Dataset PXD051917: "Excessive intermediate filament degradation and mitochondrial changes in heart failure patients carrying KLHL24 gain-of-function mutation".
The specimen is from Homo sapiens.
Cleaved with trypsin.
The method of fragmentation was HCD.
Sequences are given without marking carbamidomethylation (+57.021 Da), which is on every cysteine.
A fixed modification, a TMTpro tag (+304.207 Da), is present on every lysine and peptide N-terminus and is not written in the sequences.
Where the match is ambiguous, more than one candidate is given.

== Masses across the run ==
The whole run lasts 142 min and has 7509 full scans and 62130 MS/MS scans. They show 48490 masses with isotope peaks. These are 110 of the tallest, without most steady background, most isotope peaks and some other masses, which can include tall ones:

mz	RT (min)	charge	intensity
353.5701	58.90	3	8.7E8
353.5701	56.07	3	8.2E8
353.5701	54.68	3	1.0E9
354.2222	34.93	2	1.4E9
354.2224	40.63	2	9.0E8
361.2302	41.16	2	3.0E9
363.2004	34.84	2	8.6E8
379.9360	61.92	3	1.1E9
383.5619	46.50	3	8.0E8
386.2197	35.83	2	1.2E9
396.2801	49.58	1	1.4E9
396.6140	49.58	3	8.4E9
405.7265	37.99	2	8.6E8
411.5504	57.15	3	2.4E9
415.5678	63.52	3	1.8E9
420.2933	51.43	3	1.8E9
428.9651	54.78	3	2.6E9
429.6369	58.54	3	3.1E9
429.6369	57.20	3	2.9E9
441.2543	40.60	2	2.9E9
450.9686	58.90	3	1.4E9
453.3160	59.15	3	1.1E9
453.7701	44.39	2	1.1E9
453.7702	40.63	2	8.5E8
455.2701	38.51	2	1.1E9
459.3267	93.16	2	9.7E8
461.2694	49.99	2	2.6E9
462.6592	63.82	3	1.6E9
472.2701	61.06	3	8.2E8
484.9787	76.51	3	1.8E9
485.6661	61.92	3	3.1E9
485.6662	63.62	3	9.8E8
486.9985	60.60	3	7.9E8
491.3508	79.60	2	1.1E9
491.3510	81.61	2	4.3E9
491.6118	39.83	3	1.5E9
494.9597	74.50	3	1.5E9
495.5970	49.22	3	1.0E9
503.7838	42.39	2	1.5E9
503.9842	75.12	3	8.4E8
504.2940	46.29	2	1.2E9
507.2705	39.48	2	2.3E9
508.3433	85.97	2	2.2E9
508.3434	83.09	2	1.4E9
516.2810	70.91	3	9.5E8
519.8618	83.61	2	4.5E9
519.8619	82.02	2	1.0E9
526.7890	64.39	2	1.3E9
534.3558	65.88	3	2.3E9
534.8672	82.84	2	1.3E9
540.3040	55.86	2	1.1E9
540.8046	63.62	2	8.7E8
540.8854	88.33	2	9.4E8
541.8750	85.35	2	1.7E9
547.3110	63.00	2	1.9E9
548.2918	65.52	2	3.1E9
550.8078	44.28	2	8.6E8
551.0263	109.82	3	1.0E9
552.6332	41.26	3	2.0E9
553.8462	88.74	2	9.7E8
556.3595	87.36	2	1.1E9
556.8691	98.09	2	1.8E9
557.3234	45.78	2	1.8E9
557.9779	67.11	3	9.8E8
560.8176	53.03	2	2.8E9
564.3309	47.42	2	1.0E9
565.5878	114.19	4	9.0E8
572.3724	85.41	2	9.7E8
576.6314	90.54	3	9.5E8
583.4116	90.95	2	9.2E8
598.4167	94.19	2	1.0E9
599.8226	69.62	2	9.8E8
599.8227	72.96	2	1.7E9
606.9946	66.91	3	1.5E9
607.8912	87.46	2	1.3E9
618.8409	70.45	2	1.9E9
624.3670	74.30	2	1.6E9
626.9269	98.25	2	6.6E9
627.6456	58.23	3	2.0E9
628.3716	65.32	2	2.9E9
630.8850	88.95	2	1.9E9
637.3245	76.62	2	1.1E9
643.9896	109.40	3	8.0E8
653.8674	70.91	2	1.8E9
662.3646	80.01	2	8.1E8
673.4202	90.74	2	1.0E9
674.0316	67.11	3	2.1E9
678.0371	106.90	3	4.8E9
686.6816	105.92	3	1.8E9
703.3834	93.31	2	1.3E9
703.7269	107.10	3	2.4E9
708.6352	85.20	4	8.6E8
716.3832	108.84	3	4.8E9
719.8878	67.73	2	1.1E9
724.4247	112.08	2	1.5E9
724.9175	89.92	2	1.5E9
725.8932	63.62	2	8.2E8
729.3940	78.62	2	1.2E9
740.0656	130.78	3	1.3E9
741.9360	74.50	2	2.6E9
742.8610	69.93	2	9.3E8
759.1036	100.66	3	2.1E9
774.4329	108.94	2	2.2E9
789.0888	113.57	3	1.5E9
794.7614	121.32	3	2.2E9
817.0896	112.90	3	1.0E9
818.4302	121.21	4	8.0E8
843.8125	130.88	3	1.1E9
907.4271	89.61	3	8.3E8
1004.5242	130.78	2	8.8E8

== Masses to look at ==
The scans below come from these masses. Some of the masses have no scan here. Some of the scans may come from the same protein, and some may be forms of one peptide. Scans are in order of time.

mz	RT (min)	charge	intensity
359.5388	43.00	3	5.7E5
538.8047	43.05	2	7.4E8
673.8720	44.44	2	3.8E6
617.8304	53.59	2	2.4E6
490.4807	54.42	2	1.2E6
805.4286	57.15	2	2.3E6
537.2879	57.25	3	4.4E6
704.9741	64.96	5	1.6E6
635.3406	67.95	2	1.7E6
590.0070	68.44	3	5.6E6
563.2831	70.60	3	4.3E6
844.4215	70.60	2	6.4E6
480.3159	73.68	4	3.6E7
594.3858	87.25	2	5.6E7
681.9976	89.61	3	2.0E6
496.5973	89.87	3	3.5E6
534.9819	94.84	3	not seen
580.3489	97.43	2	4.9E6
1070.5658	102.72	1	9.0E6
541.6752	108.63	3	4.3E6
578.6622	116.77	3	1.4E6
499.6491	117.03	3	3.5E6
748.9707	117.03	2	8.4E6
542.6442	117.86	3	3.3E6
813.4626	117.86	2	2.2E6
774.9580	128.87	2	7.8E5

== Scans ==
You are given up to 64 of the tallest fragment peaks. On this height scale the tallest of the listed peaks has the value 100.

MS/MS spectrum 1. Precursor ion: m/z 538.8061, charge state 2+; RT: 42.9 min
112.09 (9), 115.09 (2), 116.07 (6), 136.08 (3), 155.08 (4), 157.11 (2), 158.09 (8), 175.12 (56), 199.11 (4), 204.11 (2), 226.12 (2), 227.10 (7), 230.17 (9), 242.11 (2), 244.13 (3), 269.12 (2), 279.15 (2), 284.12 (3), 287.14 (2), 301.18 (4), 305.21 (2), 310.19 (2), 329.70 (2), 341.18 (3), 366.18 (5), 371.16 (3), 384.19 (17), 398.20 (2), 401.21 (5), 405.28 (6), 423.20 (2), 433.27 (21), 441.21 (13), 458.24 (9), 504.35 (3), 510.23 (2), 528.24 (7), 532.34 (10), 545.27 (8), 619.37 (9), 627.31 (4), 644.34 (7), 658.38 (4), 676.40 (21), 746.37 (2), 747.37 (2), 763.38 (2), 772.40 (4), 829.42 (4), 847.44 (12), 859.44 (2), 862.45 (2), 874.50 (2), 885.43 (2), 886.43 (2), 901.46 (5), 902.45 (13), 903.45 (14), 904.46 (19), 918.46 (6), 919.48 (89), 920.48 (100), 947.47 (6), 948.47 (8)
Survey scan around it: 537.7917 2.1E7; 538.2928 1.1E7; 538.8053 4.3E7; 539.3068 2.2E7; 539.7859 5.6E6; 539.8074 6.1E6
Ranking: {"QVSGPER": "very strong, 99%"}
Source protein: Alpha-crystallin B chain (CRYAB, P02511)
Peak assignments: immonium R-NH3 (112.09), y1-H2O (157.11), y1-NH3 (158.09), y1 (175.12), VSG-H2O internal (226.12), SGP internal (242.11), VSG internal (244.13), GPE internal (284.12), y2-NH3 (287.14), whole tag (305.21), VSGP internal (341.18), SGPE internal (371.16), y3-NH3 (384.19), y3 (401.21), a1 (405.28), b1 (433.27), y4-NH3 (441.21), y4 (458.24), a2 (504.35), y5-NH3 (528.24), b2 (532.34), y5 (545.27), b3 (619.37), y6-NH3 (627.31), y6 (644.34), b4-H2O (658.38), b4 (676.40)

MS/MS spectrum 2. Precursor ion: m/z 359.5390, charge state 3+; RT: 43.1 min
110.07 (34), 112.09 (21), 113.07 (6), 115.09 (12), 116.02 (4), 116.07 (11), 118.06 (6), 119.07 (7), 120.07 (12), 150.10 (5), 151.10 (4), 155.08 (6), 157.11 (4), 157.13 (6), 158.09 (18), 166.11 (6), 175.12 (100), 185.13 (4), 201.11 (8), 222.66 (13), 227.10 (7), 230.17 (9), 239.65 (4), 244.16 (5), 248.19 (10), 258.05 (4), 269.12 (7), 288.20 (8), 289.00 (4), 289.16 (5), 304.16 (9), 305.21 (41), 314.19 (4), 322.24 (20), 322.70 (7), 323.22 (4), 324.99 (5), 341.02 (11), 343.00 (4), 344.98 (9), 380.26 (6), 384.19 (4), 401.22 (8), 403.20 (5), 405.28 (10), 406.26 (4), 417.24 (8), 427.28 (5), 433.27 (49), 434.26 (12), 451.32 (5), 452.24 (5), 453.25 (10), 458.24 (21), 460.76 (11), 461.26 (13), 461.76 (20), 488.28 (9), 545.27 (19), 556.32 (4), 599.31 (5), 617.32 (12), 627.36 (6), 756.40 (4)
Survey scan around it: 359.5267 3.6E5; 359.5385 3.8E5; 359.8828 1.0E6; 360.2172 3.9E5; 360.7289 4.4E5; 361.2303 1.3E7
The same neutral mass as scan 1, in a different charge state and at about the same time. Shared peaks include scan 1's b1, y1, y3, y4 and y5.
Ranking: {"QVSGPER": "very strong, 99%"}
Source protein: Alpha-crystallin B chain (CRYAB, P02511)
Peak assignments: immonium R-NH3 (112.09), y1-H2O (157.11), y1-NH3 (158.09), y1 (175.12), y3^2 (201.11), y2 (304.16), whole tag (305.21), y3-NH3 (384.19), y3 (401.22), a1 (405.28), b1 (433.27), y4 (458.24), y5 (545.27)

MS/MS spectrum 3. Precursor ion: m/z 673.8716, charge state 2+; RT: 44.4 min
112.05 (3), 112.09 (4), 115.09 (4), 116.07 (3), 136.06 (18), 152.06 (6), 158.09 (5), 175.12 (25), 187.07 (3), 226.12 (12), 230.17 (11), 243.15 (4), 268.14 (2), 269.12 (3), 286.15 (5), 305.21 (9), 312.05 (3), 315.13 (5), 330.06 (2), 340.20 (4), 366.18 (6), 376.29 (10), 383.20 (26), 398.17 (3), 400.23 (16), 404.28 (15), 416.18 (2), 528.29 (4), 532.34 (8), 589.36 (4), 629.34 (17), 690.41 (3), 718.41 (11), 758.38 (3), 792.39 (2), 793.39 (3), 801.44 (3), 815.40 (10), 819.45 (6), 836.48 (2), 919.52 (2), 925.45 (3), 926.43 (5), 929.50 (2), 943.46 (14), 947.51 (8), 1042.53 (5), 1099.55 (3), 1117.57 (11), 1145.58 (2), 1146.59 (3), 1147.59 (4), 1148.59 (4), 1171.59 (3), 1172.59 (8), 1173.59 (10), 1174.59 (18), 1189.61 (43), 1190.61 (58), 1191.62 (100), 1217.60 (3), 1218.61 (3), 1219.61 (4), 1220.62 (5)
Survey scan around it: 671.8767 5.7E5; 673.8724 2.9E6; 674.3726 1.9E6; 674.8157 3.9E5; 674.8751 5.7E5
Ranking: {"VQGETQPQR": "very strong, 99%"}
Source protein: Mediator of DNA damage checkpoint protein 1 (MDC1, Q14676)
Peak assignments: immonium R-NH3 (112.09), y1-NH3 (158.09), y1 (175.12), y2-NH3 (286.15), whole tag (305.21), QGE internal (315.13), a1 (376.29), y3-NH3 (383.20), y3 (400.23), b1 (404.28), QGET internal (416.18), y4 (528.29), b2 (532.34), b3 (589.36), y5 (629.34), a4 (690.41), b4 (718.41), y6 (758.38), b5-H2O (801.44), y7 (815.40), b5 (819.45), a6 (919.52), y8-H2O (925.45), y8-NH3 (926.43), b6-H2O (929.50), y8 (943.46), b6 (947.51)

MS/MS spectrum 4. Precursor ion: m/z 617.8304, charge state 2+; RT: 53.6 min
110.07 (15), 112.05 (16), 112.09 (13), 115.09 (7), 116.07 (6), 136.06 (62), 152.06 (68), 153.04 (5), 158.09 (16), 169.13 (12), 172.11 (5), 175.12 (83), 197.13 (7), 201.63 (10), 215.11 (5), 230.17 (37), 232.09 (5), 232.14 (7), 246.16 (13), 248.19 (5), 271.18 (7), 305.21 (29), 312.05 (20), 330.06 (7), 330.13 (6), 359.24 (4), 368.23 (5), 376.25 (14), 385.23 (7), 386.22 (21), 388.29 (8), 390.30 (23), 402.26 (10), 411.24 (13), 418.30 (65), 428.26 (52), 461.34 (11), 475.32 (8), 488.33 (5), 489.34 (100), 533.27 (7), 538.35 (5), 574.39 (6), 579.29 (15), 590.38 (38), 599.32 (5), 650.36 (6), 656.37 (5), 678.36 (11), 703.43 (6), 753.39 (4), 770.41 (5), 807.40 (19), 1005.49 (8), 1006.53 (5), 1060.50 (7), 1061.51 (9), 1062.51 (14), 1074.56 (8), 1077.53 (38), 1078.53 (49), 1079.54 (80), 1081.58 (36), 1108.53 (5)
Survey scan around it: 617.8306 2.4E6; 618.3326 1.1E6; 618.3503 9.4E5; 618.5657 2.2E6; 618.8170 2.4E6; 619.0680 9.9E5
Ranking: {"CNVEPVGR": "very strong, 99%"}
Source protein: Mediator of DNA damage checkpoint protein 1 (MDC1, Q14676)
Peak assignments: immonium R-NH3 (112.09), y1-NH3 (158.09), y1 (175.12), y2-NH3 (215.11), y2 (232.14), whole tag (305.21), y4-NH3 (411.24), y4 (428.26), b2 (579.29), a3 (650.36), y6 (656.37), b3 (678.36), y7-NH3 (753.39), y7 (770.41), b4 (807.40)

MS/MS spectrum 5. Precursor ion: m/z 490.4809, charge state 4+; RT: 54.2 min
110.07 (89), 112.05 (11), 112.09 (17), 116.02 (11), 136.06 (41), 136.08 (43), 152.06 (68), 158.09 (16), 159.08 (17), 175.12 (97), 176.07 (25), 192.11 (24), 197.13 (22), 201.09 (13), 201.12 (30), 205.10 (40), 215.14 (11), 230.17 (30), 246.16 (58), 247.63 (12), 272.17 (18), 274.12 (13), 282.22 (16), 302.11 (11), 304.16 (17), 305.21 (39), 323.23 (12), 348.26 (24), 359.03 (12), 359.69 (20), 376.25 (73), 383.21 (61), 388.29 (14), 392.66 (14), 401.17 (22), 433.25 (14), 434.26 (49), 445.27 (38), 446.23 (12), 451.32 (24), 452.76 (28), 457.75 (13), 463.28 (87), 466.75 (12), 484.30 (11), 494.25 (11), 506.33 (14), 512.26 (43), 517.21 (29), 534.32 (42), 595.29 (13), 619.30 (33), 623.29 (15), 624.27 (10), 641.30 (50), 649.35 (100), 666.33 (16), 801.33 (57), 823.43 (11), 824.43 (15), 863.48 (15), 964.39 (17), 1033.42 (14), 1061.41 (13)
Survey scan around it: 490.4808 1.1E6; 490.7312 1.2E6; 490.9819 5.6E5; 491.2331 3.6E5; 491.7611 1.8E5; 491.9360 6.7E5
Ranking: {"AASDLM[+15.9949]SYCEQHAR": "moderate, 65%", "ASADLM[+15.9949]SYCEQHAR": "very weak, 5%", "something unlisted": "very weak, 30%"}
These differ by one swap of neighbours.
Source protein: Guanine nucleotide-binding protein G(I)/G(S)/G(O) subunit gamma-7 (GNG7, O60262), if the peptide is right
Peak assignments under the best match: immonium H (110.07), immonium R-NH3 (112.09), immonium Y (136.08), y1-NH3 (158.09), y1 (175.12), y3^2 (192.11), y2 (246.16), y4-NH3^2 (247.63), whole tag (305.21), a1 (348.26), b1 (376.25), y3 (383.21), y4-NH3 (494.25), a3 (506.33), y8-NH3^2 (517.21), b3 (534.32), y5-NH3 (623.29), b4 (649.35), y8-NH3 (1033.42)

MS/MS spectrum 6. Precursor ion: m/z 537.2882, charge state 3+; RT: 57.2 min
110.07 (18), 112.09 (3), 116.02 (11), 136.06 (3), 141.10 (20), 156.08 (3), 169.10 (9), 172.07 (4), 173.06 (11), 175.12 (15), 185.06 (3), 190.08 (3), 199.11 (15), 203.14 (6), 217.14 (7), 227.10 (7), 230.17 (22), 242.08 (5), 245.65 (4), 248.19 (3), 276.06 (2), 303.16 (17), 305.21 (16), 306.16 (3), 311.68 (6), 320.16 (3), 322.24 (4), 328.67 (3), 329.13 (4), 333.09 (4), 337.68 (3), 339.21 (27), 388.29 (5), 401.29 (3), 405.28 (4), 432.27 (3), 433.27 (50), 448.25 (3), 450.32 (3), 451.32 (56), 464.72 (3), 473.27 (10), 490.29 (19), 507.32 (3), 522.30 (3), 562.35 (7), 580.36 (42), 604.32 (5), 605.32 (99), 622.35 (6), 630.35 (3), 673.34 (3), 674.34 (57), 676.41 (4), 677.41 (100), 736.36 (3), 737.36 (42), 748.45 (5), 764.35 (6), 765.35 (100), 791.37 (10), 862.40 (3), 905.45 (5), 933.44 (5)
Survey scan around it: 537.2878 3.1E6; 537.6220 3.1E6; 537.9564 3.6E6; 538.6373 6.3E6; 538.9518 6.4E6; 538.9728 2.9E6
Ranking: {"QGDCPAPEK": "very strong, 99%"}
Source protein: Anosmin-1 (ANOS1, P23352)
Peak assignments: PA-CO internal (141.10), PA internal (169.10), GD internal (173.06), PE-CO internal (199.11), PE internal (227.10), DC internal (276.06), whole tag (305.21), CPA internal (329.13), GDC internal (333.09), y3^2 (339.21), a1 (405.28), b1 (433.27), y1 (451.32), b2-NH3 (473.27), b2 (490.29), y2-H2O (562.35), y2 (580.36), b3 (605.32), y3 (677.41), a4 (737.36), y4 (748.45), b4 (765.35), b5 (862.40), a6 (905.45), b6 (933.44)

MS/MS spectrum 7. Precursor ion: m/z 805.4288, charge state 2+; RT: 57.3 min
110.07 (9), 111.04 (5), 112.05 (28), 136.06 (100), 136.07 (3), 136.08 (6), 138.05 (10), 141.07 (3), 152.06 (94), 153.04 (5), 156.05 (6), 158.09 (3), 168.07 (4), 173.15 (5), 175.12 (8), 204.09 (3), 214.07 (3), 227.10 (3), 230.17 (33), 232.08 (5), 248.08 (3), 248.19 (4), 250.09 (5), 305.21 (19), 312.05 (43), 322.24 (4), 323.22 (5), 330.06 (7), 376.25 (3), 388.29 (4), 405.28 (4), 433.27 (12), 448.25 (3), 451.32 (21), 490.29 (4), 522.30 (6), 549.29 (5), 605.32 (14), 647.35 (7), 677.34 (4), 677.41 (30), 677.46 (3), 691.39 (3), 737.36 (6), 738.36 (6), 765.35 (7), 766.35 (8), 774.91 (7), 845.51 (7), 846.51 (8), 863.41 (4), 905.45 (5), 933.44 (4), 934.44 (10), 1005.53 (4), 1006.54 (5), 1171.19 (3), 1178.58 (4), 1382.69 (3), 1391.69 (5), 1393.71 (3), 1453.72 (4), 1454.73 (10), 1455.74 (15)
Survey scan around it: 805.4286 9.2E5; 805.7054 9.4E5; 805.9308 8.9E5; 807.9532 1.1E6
The same neutral mass as scan 6, at another charge and at about the same time. The peaks in common include scan 6's b1, b2, b3, b4, b6, y1 and y3.
Ranking: {"QGDCPAPEK": "very strong, 99%"}
Source protein: Anosmin-1 (ANOS1, P23352)
Peak assignments: whole tag (305.21), a1 (405.28), b1 (433.27), y1 (451.32), b2 (490.29), b3 (605.32), y3 (677.41), a4 (737.36), b4 (765.35), y5 (845.51), a6 (905.45), b6 (933.44), y6 (1005.53)

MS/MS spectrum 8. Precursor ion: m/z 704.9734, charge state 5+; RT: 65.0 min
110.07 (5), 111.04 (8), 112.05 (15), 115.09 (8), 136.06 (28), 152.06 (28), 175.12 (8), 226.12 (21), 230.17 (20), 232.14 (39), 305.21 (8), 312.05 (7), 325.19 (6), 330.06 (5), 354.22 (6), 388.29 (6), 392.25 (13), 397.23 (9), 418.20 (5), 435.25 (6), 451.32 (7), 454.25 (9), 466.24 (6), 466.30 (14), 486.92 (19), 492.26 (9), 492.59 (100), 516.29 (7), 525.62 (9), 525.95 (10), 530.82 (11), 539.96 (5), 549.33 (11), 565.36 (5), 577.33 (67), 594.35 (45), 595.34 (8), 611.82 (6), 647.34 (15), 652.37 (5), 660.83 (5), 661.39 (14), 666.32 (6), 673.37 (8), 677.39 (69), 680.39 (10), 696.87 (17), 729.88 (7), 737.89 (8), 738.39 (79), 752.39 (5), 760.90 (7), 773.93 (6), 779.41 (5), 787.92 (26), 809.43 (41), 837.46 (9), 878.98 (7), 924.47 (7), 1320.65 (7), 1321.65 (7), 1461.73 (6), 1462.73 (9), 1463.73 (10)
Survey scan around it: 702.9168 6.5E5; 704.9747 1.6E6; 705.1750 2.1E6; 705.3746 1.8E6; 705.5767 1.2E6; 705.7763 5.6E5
Ranking: {"KGHEENGDVVTEPQVAEKNEAN[+0.9840]GR": "very strong, 98%"}
Source protein: ATP-binding cassette sub-family F member 2 (ABCF2, Q9UG63)
Peak assignments: immonium H (110.07), y1 (175.12), PQ internal (226.12), y2 (232.14), whole tag (305.21), PQV internal (325.19), b4^3 (354.22), b5^3 (397.23), y4 (418.20), b6^3 (435.25), b7^3 (454.25), b3^2 (466.30), b8^3 (492.59), b9^3 (525.62), b9^3+i (525.95), b4^2 (530.82), y12^3 (539.96), b5^2 (595.34), y8^2 (611.82), y9^2 (647.34), b6^2 (652.37), y10^2 (696.87), b8-NH3^2 (729.88), b8^2 (738.39), y11-NH3^2 (752.39), y11^2 (760.90), b9-NH3^2 (779.41), b9^2 (787.92), y12^2 (809.43), b10^2 (837.46), b11-H2O^2 (878.98), y14^2 (924.47)

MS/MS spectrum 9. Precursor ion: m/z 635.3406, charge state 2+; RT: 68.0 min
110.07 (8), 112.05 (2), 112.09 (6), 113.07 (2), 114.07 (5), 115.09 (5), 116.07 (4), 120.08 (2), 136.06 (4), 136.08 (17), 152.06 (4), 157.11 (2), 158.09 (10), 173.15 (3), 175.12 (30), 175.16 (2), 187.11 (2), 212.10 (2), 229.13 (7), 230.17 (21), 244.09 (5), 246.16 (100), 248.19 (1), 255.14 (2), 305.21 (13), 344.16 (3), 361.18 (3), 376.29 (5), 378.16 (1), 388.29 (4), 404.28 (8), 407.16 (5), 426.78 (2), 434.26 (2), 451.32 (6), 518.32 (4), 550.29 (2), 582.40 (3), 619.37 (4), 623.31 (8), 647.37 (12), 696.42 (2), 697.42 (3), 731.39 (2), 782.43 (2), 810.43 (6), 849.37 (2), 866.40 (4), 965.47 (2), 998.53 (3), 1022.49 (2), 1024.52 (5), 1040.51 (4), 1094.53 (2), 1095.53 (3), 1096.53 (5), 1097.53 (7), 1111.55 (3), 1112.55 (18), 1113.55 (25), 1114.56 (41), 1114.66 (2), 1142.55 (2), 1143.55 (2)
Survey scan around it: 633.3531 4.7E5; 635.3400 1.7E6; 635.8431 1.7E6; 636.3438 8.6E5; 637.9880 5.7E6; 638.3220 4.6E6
Ranking: {"VNEYVDAR": "very strong, 99%"}
Source protein: E3 ubiquitin-protein ligase UHRF1 (UHRF1, Q96T88)
Peak assignments: immonium R-NH3 (112.09), immonium Y (136.08), y1-H2O (157.11), y1-NH3 (158.09), y1 (175.12), y2-NH3 (229.13), NE internal (244.09), y2 (246.16), whole tag (305.21), y3-NH3 (344.16), y3 (361.18), a1 (376.29), YVD internal (378.16), b1 (404.28), NEY internal (407.16), b2 (518.32), a3 (619.37), y5 (623.31), b3 (647.37), a4 (782.43), b4 (810.43), y7-NH3 (849.37), y7 (866.40), b6 (1024.52)

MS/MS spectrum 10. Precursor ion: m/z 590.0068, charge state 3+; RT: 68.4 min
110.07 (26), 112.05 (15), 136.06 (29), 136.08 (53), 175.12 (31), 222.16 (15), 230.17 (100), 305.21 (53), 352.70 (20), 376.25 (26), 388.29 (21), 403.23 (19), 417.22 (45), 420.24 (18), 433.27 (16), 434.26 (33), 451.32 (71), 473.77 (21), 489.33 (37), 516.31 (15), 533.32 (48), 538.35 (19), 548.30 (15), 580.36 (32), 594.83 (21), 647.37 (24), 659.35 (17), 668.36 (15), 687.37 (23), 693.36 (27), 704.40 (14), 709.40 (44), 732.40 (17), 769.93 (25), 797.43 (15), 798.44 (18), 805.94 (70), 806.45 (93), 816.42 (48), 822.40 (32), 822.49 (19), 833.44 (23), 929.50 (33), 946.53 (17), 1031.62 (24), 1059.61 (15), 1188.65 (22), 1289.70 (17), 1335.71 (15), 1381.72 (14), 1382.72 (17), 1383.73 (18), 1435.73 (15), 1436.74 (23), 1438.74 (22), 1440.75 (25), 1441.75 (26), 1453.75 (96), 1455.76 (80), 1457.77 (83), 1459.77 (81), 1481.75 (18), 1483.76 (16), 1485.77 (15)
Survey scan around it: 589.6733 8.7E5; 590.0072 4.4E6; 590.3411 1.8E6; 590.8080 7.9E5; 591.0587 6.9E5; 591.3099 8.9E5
Ranking: {"QRDELIEEK": "very strong, 99%"}
Source protein: Isoform 5 of Leucine-rich repeat flightless-interacting protein 2 (LRRFIP2, Q9Y608-5) (or a close relative)
Peak assignments: whole tag (305.21), b3^2 (352.70), b4^2 (417.22), b1 (433.27), y1 (451.32), b5^2 (473.77), y2 (580.36), b7^2 (594.83), b8^2 (659.35), b3-NH3 (687.37), b3 (704.40), y3 (709.40), b4-NH3 (816.42), y4 (822.49), b4 (833.44), b5-NH3 (929.50), b5 (946.53), a6 (1031.62), b6 (1059.61), b7 (1188.65)

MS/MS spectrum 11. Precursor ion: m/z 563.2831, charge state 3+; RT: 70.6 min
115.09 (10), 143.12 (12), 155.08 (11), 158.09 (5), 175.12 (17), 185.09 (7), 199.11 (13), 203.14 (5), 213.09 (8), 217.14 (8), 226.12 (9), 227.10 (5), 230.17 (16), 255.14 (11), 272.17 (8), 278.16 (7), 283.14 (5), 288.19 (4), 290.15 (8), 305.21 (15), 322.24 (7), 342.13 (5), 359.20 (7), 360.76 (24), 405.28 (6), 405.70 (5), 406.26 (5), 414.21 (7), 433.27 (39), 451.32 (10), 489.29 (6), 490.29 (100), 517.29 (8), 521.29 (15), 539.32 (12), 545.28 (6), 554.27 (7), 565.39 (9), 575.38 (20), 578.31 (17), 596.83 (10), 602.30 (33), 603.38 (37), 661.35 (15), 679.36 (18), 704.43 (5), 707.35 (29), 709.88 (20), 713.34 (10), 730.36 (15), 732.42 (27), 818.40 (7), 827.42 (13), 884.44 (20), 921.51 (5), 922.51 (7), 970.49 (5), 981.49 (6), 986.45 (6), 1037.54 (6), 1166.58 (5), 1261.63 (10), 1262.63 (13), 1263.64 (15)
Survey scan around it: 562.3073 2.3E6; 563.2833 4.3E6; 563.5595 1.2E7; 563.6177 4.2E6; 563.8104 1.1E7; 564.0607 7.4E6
Ranking: {"TDGEPGPQGWSPR": "very strong, 99%"}
Source protein: dCTP pyrophosphatase 1 (DCTPP1, Q9H773)
Peak assignments: y1-NH3 (158.09), y1 (175.12), y2-NH3 (255.14), y2 (272.17), GPQ internal (283.14), whole tag (305.21), y3 (359.20), y7-NH3^2 (405.70), b1 (406.26), y7^2 (414.21), b2 (521.29), y4 (545.28), b3 (578.31), y5 (602.30), a4 (679.36), b4 (707.35), y6-NH3 (713.34), y6 (730.36), y7 (827.42), y8 (884.44), y9 (981.49)

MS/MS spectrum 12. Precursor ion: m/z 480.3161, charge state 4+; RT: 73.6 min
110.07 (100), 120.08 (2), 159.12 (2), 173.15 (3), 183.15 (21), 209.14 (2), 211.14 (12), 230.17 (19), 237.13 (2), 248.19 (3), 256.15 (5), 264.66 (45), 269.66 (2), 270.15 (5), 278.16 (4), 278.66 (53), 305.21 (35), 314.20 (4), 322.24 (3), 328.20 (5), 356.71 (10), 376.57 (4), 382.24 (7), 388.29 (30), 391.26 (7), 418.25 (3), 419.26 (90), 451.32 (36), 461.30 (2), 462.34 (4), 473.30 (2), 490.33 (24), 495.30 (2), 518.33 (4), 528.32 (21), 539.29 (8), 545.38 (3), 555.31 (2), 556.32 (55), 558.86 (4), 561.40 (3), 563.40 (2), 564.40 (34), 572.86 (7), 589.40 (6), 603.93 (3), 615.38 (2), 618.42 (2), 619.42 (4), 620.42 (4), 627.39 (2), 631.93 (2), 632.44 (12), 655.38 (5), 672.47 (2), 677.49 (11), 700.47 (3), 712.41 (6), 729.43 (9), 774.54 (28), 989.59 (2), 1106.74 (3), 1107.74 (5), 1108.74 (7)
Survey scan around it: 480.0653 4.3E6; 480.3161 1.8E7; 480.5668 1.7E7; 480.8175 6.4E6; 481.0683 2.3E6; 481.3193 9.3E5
Ranking: {"NHVGKPLLK": "very strong, 99%"}
Source protein: Protein FAM98B (FAM98B, Q52LJ0) (or a close relative)
Peak assignments: immonium H (110.07), PL-CO internal (183.15), HV-CO internal (209.14), PL internal (211.14), HV internal (237.13), b2-H2O^2 (269.66), b2-NH3^2 (270.15), b2^2 (278.66), whole tag (305.21), b3^2 (328.20), b4^2 (356.71), b5^3 (382.24), a1 (391.26), b1 (419.26), y1 (451.32), GK-CO internal (462.34), GK internal (490.33), a2 (528.32), b2-NH3 (539.29), b2 (556.32), y2 (564.40), b5^2 (572.86), VGK internal (589.40), y5^2 (603.93), a3 (627.39), y6^2 (632.44), b3 (655.38), y3 (677.49), GKPL internal (700.47), b4 (712.41), y4 (774.54)

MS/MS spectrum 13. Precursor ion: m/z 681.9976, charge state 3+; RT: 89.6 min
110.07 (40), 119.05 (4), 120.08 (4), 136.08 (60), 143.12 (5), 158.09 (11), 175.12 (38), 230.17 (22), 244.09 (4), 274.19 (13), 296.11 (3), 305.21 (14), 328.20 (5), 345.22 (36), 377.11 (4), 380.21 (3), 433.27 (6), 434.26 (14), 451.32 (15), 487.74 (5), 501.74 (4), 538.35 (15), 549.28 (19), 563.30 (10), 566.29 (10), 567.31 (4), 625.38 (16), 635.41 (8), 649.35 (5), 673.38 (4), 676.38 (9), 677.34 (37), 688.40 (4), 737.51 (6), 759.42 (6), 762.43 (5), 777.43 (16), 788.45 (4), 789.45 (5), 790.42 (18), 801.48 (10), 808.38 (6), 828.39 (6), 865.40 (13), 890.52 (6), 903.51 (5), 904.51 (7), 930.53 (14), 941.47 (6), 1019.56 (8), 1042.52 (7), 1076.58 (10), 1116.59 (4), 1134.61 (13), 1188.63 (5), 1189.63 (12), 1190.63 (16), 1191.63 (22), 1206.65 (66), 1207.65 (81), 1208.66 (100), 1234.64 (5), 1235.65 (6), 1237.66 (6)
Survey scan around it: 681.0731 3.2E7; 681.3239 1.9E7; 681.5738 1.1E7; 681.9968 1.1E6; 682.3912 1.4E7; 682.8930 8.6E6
Ranking: {"QMEDGHTLFDYEVR": "very strong, 99%"}
Source protein: E3 ubiquitin-protein ligase UHRF1 (UHRF1, Q96T88)
Peak assignments: immonium H (110.07), immonium F (120.08), immonium Y (136.08), y1-NH3 (158.09), y1 (175.12), y2 (274.19), whole tag (305.21), b1 (433.27), b6^2 (501.74), y4 (566.29), b4 (808.38), y6 (828.39), b5 (865.40), y7 (941.47), y8 (1042.52)
Likely interfering peptide: EELTLEGIR (2+), giving y3 (345.22), b2 (563.30), b3 (676.38), y6 (688.40), b4 (777.43), y7 (801.48), b5 (890.52), y8 (930.53), b6 (1019.56), b7 (1076.58)

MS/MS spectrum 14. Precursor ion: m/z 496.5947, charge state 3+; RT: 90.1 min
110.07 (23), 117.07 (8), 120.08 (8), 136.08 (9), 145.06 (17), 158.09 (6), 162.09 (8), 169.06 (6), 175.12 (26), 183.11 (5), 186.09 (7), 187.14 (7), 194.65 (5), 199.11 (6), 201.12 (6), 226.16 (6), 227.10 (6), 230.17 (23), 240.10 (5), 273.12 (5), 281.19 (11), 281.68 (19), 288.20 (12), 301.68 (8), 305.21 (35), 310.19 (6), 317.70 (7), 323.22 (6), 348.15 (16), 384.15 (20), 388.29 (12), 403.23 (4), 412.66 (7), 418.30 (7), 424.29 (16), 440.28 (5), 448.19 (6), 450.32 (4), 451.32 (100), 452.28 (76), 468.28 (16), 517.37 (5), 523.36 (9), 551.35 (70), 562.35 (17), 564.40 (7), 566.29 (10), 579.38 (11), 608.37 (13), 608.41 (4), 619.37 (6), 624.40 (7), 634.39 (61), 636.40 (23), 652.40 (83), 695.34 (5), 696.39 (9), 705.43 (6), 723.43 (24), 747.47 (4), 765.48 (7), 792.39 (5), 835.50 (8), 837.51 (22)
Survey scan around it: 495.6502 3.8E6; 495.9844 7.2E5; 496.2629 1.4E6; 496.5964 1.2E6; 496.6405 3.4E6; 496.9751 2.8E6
Ranking: {"YLDPEYIDR": "strong, 90%"}
Source protein: Dynactin subunit 3 (DCTN3, O75935)
Peak assignments: immonium Y (136.08), y1-NH3 (158.09), y1 (175.12), y2-NH3 (273.12), whole tag (305.21), y3 (403.23), a1 (440.28), b1 (468.28), y4 (566.29), y5 (695.34), b3 (696.39), y6 (792.39)
Likely interfering peptide: FVTISGQK (3+), giving y1 (451.32), b2 (551.35), y2 (579.38), y3 (636.40), b3 (652.40), y4 (723.43), b4 (765.48)

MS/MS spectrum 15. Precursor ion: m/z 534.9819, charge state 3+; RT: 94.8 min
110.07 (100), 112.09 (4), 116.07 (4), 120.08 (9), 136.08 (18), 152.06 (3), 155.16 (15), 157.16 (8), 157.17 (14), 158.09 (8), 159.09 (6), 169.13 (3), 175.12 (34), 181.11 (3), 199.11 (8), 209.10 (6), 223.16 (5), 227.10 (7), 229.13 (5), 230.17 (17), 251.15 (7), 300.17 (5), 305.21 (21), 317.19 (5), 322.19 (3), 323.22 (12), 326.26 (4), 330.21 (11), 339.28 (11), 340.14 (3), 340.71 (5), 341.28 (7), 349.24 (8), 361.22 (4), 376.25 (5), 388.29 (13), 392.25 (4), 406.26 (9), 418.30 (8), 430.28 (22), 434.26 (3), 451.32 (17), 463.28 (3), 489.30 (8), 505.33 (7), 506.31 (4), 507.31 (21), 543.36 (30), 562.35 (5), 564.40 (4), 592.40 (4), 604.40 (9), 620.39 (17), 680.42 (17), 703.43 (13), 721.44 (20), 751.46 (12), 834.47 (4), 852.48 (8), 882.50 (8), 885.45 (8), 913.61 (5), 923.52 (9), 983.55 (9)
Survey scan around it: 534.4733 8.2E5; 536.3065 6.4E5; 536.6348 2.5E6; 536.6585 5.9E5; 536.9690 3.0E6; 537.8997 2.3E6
Ranking: {"TTITMAHLLAAR": "very strong, 99%"}
Source protein: Protein FAM98B (FAM98B, Q52LJ0)
Peak assignments: immonium H (110.07), immonium R-NH3 (112.09), y1-NH3 (158.09), y1 (175.12), AH-CO internal (181.11), AH internal (209.10), HL-CO internal (223.16), y2-NH3 (229.13), HL internal (251.15), y3-NH3 (300.17), whole tag (305.21), y3 (317.19), AHL internal (322.19), MAH internal (340.14), y6^2 (340.71), b1 (406.26), y4 (430.28), b2-H2O (489.30), b2 (507.31), y5 (543.36), a3 (592.40), b3 (620.39), y6 (680.42), b4-H2O (703.43), b4 (721.44), y7 (751.46), b5-H2O (834.47), b5 (852.48), y8 (882.50), b6 (923.52), y9 (983.55)

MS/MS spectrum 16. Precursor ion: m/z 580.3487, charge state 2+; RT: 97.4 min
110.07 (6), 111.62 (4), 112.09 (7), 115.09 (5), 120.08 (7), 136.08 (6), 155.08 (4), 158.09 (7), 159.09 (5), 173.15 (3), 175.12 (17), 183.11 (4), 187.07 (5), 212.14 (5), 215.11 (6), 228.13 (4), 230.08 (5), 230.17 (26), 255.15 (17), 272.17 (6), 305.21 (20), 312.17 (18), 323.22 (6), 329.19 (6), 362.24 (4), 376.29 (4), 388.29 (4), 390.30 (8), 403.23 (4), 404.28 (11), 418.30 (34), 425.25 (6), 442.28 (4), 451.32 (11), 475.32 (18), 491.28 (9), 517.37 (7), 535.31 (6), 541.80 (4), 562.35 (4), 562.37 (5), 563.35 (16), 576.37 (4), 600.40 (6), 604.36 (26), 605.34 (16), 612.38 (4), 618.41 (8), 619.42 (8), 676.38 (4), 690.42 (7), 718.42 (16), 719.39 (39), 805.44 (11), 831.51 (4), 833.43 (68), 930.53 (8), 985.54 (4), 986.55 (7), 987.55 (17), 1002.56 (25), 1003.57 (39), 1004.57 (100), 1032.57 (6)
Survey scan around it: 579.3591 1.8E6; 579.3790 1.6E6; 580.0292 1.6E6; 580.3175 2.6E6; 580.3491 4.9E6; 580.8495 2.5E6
Ranking: {"GWGLLGPR": "very strong, 99%"}
Source protein: ATP-dependent RNA helicase DHX30 (DHX30, Q7L2E3)
Peak assignments: immonium R-NH3 (112.09), y1-NH3 (158.09), immonium W (159.09), y1 (175.12), y2-NH3 (255.15), y2 (272.17), whole tag (305.21), y3-NH3 (312.17), y3 (329.19), b1 (362.24), y4-NH3 (425.25), y4 (442.28), b3 (605.34), y6 (612.38), a4 (690.42), b4 (718.42), b5 (831.51)

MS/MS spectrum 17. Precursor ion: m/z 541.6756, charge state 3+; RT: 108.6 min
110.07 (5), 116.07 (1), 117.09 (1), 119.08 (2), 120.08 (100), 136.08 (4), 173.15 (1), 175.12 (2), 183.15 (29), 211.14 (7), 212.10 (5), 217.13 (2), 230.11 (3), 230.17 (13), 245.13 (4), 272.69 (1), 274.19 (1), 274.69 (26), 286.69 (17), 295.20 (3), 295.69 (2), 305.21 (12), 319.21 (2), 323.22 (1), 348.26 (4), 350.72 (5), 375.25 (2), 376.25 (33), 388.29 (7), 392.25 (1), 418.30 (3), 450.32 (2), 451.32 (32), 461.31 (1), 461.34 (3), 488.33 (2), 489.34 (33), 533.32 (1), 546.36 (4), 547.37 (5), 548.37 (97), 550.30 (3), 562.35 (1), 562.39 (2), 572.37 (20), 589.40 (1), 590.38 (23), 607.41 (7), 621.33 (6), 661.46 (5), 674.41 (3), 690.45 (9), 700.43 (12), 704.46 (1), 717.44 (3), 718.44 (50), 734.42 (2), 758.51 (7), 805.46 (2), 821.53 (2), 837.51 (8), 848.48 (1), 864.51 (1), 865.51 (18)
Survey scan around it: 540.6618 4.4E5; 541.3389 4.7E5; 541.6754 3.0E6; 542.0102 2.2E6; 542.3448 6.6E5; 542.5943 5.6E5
Ranking: {"ALTQFPLPK": "very strong, 99%"}
Source protein: ATP-dependent RNA helicase DHX30 (DHX30, Q7L2E3)
Peak assignments: immonium F (120.08), PL-CO internal (183.15), PL internal (211.14), TQ-H2O internal (212.10), FP-CO internal (217.13), TQ internal (230.11), FP internal (245.13), y2^2 (274.69), whole tag (305.21), a1 (348.26), b1 (376.25), y1 (451.32), a2 (461.34), b2 (489.34), y2 (548.37), a3 (562.39), b3-H2O (572.37), b3 (590.38), y3 (661.46), a4 (690.45), b4-H2O (700.43), b4 (718.44), y4 (758.51), a5 (837.51), b5-NH3 (848.48), b5 (865.51)

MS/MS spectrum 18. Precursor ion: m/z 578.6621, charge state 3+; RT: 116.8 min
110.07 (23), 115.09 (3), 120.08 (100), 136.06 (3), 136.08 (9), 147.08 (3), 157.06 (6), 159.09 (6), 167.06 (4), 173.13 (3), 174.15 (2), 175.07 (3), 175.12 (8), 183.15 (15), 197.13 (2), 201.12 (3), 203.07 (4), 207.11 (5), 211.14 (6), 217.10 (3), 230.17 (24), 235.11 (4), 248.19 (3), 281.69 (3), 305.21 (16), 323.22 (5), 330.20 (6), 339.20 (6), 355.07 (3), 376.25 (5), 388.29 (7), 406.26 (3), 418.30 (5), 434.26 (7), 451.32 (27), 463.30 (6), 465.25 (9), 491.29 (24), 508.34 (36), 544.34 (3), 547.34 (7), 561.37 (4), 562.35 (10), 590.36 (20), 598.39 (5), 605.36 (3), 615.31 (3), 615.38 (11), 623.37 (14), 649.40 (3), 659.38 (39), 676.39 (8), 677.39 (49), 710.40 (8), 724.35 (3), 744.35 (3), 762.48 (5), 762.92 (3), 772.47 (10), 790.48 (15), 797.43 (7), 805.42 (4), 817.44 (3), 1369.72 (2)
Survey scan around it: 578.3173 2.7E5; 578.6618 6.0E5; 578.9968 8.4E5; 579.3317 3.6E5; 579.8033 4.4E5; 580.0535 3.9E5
Ranking: {"WVSIFSSDGK": "very strong, 99%"}
Source protein: Tripartite motif-containing protein 2 (TRIM2, Q9C040)
Peak assignments: immonium F (120.08), SS-CO internal (147.08), SS-H2O internal (157.06), immonium W (159.09), SI-CO internal (173.13), SS internal (175.07), SI internal (201.12), SD internal (203.07), FS-CO internal (207.11), FS-H2O internal (217.10), FS internal (235.11), whole tag (305.21), y1 (451.32), a1 (463.30), b1 (491.29), y2 (508.34), b2 (590.36), y3-H2O (605.36), y3 (623.37), a3 (649.40), b3-H2O (659.38), b3 (677.39), y4 (710.40), a4 (762.48), b4-H2O (772.47), b4 (790.48), y5 (797.43)

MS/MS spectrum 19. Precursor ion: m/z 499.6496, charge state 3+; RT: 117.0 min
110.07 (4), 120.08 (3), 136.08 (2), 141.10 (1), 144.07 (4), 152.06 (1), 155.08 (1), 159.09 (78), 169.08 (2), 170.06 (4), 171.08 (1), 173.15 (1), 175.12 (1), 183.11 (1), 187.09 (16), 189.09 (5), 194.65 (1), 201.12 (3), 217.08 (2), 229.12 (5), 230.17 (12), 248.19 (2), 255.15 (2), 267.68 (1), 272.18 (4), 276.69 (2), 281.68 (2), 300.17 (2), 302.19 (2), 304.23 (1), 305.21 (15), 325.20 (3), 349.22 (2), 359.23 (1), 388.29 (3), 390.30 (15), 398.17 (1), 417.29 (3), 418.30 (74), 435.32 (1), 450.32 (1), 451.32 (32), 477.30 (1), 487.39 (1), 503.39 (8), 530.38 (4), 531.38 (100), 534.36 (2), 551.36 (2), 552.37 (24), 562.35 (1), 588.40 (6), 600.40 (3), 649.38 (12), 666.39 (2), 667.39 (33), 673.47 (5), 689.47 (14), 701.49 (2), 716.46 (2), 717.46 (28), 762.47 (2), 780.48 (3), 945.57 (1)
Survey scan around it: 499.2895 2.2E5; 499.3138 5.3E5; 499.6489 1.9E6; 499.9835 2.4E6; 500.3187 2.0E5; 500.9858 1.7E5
Ranking: {"LLWIDTK": "very strong, 99%"}
Source protein: Mitochondrial proton/calcium exchanger protein (LETM1, O95202)
Peak assignments: immonium W (159.09), DT-CO internal (189.09), ID-CO internal (201.12), DT internal (217.08), ID internal (229.12), y2-H2O^2 (267.68), LW-CO internal (272.18), y2^2 (276.69), LW internal (300.17), whole tag (305.21), y3-H2O^2 (325.20), a1 (390.30), b1 (418.30), y1 (451.32), a2 (503.39), b2 (531.38), y2-H2O (534.36), y2 (552.37), y3-H2O (649.38), y3 (667.39), a3 (689.47), b3 (717.46), y4-H2O (762.47), y4 (780.48), b5 (945.57)

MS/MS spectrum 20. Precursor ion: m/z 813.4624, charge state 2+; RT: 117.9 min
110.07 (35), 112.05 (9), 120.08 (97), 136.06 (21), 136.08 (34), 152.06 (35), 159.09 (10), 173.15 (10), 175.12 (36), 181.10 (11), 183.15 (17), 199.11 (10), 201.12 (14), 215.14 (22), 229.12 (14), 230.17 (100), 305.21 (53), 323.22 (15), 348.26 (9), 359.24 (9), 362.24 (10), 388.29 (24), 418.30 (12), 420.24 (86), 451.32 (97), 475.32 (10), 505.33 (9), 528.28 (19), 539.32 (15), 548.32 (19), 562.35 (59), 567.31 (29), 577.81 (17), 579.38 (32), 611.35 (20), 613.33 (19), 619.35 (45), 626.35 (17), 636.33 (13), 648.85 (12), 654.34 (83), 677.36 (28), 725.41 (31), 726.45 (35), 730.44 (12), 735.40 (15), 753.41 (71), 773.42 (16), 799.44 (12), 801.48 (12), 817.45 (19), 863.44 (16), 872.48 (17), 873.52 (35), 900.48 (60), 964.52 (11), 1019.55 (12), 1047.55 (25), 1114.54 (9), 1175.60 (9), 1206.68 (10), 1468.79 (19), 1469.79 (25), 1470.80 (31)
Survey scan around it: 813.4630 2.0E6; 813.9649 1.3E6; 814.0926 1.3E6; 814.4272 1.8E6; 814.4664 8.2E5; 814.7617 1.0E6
Ranking: {"DFSVFFQK": "very strong, 99%"}
Source protein: Mitochondrial proton/calcium exchanger protein (LETM1, O95202)
Peak assignments: immonium F (120.08), whole tag (305.21), b1 (420.24), y1 (451.32), a2 (539.32), y2-NH3 (562.35), b2 (567.31), y2 (579.38), a3 (626.35), b3-H2O (636.33), b3 (654.34), a4 (725.41), y3 (726.45), b4-H2O (735.40), b4 (753.41), a5 (872.48), y4 (873.52), b5 (900.48), a6 (1019.55), b6 (1047.55), b7 (1175.60), y7 (1206.68)

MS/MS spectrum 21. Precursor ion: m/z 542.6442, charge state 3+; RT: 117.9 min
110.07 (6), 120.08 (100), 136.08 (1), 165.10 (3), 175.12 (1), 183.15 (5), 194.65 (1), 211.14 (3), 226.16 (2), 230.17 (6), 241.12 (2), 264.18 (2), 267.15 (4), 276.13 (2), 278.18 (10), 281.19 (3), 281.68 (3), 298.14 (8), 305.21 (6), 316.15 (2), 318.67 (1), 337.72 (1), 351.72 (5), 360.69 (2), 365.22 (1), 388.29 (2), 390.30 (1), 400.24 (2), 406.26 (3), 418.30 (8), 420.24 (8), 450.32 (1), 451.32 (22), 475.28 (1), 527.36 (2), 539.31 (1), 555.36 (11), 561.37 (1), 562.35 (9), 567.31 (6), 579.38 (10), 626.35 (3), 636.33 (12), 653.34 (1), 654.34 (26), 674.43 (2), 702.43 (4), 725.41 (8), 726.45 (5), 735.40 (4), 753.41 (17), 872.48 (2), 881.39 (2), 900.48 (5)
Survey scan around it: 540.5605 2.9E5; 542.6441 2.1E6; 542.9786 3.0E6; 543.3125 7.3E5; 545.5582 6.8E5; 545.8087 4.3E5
The same neutral mass as scan 20, at another charge and at about the same time. Recurring here: scan 20's b1, b2, b3, b4, b5, y1, y2 and y3.
Ranking: {"DFSVFFQK": "very strong, 99%"}
Source protein: Mitochondrial proton/calcium exchanger protein (LETM1, O95202)
Peak assignments: immonium F (120.08), y1^2 (226.16), FQ internal (276.13), y2-NH3^2 (281.68), whole tag (305.21), b1 (420.24), y1 (451.32), a2 (539.31), y2-H2O (561.37), y2-NH3 (562.35), b2 (567.31), y2 (579.38), a3 (626.35), b3-H2O (636.33), b3 (654.34), a4 (725.41), y3 (726.45), b4-H2O (735.40), b4 (753.41), a5 (872.48), b5 (900.48)

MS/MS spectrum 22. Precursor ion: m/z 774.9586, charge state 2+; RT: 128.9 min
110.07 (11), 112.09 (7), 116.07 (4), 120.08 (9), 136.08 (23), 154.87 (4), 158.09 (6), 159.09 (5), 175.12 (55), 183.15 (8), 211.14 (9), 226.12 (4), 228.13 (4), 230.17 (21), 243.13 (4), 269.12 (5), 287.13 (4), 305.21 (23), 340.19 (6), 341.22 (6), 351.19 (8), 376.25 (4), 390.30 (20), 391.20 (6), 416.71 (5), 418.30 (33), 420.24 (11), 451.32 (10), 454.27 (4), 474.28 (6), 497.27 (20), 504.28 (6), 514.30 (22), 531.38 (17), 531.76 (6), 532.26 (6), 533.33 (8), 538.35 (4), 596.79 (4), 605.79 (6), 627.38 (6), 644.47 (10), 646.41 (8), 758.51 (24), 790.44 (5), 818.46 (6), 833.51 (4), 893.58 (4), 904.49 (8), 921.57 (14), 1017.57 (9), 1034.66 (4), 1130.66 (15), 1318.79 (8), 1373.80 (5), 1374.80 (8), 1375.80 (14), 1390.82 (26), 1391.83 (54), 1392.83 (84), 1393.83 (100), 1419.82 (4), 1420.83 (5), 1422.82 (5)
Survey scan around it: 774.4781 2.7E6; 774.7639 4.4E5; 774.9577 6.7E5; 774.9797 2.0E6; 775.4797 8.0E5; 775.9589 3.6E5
Ranking: {"LSQSLLELWR": "strong, 90%"}
Source protein: ATP-dependent RNA helicase DHX30 (DHX30, Q7L2E3)
Peak assignments: immonium R-NH3 (112.09), y1-NH3 (158.09), immonium W (159.09), y1 (175.12), whole tag (305.21), a1 (390.30), b1 (418.30), y3 (474.28), b5 (833.51), b9 (1374.80), b9+i (1375.80)
Likely interfering peptide: ILLNYLPLER (2+), giving y4 (514.30), b2 (531.38), y5 (627.38), b3 (644.47), b4 (758.51), y6 (790.44), y7 (904.49), b5 (921.57), y8 (1017.57), b6 (1034.66), y9 (1130.66)

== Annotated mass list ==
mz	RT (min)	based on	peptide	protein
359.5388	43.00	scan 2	QVSGPER	CRYAB
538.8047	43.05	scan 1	QVSGPER	CRYAB
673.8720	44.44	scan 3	VQGETQPQR	MDC1
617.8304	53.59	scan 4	CNVEPVGR	MDC1
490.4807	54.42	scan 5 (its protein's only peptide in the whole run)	AASDLM[+15.9949]SYCEQHAR (uncertain)	GNG7, if the peptide is right (rests on one peptide)
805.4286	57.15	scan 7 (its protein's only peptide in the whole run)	QGDCPAPEK	ANOS1 (rests on one peptide)
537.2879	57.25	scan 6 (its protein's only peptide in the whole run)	QGDCPAPEK	ANOS1 (rests on one peptide)
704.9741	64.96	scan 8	KGHEENGDVVTEPQVAEKNEAN[+0.9840]GR	ABCF2
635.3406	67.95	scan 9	VNEYVDAR	UHRF1
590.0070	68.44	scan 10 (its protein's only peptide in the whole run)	QRDELIEEK	LRRFIP2 (or a close relative) (rests on one peptide)
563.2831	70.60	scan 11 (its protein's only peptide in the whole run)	TDGEPGPQGWSPR	DCTPP1 (rests on one peptide)
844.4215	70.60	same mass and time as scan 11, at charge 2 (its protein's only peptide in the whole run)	TDGEPGPQGWSPR	DCTPP1 (rests on one peptide)
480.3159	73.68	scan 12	NHVGKPLLK	FAM98B (or a close relative)
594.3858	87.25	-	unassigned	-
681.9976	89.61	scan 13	QMEDGHTLFDYEVR	UHRF1
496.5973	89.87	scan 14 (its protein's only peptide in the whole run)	YLDPEYIDR	DCTN3 (rests on one peptide)
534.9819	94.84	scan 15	TTITMAHLLAAR	FAM98B
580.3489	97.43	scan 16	GWGLLGPR	DHX30
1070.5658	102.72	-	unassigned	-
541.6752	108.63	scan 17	ALTQFPLPK	DHX30
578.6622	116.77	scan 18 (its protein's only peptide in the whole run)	WVSIFSSDGK	TRIM2 (rests on one peptide)
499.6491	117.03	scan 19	LLWIDTK	LETM1
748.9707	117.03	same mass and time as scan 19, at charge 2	LLWIDTK	LETM1
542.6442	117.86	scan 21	DFSVFFQK	LETM1
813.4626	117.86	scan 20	DFSVFFQK	LETM1
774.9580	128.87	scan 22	LSQSLLELWR	DHX30

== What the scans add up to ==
- Scans 3 and 4: 2 peptides of Mediator of DNA damage checkpoint protein 1 (MDC1, Q14676). These scans cover residues 26-33 and 153-161 of its 2089 residues.
- Scans 9 and 13: 2 peptides of E3 ubiquitin-protein ligase UHRF1 (UHRF1, Q96T88). These scans cover residues 51-64 and 137-144 of its 793 residues.
- Scans 12 and 15: 2 peptides of Protein FAM98B (FAM98B, Q52LJ0). These scans cover residues 188-196 and 264-275 of its 433 residues. 1 of the peptides could also come from a close relative.
- Scans 16, 17 and 22: 3 peptides of ATP-dependent RNA helicase DHX30 (DHX30, Q7L2E3). These scans cover residues 123-130, 238-246 and 413-422 of its 1194 residues.
- Scans 19, 20 and 21: 2 peptides of Mitochondrial proton/calcium exchanger protein (LETM1, O95202). These scans cover residues 170-176 and 285-292 of its 739 residues.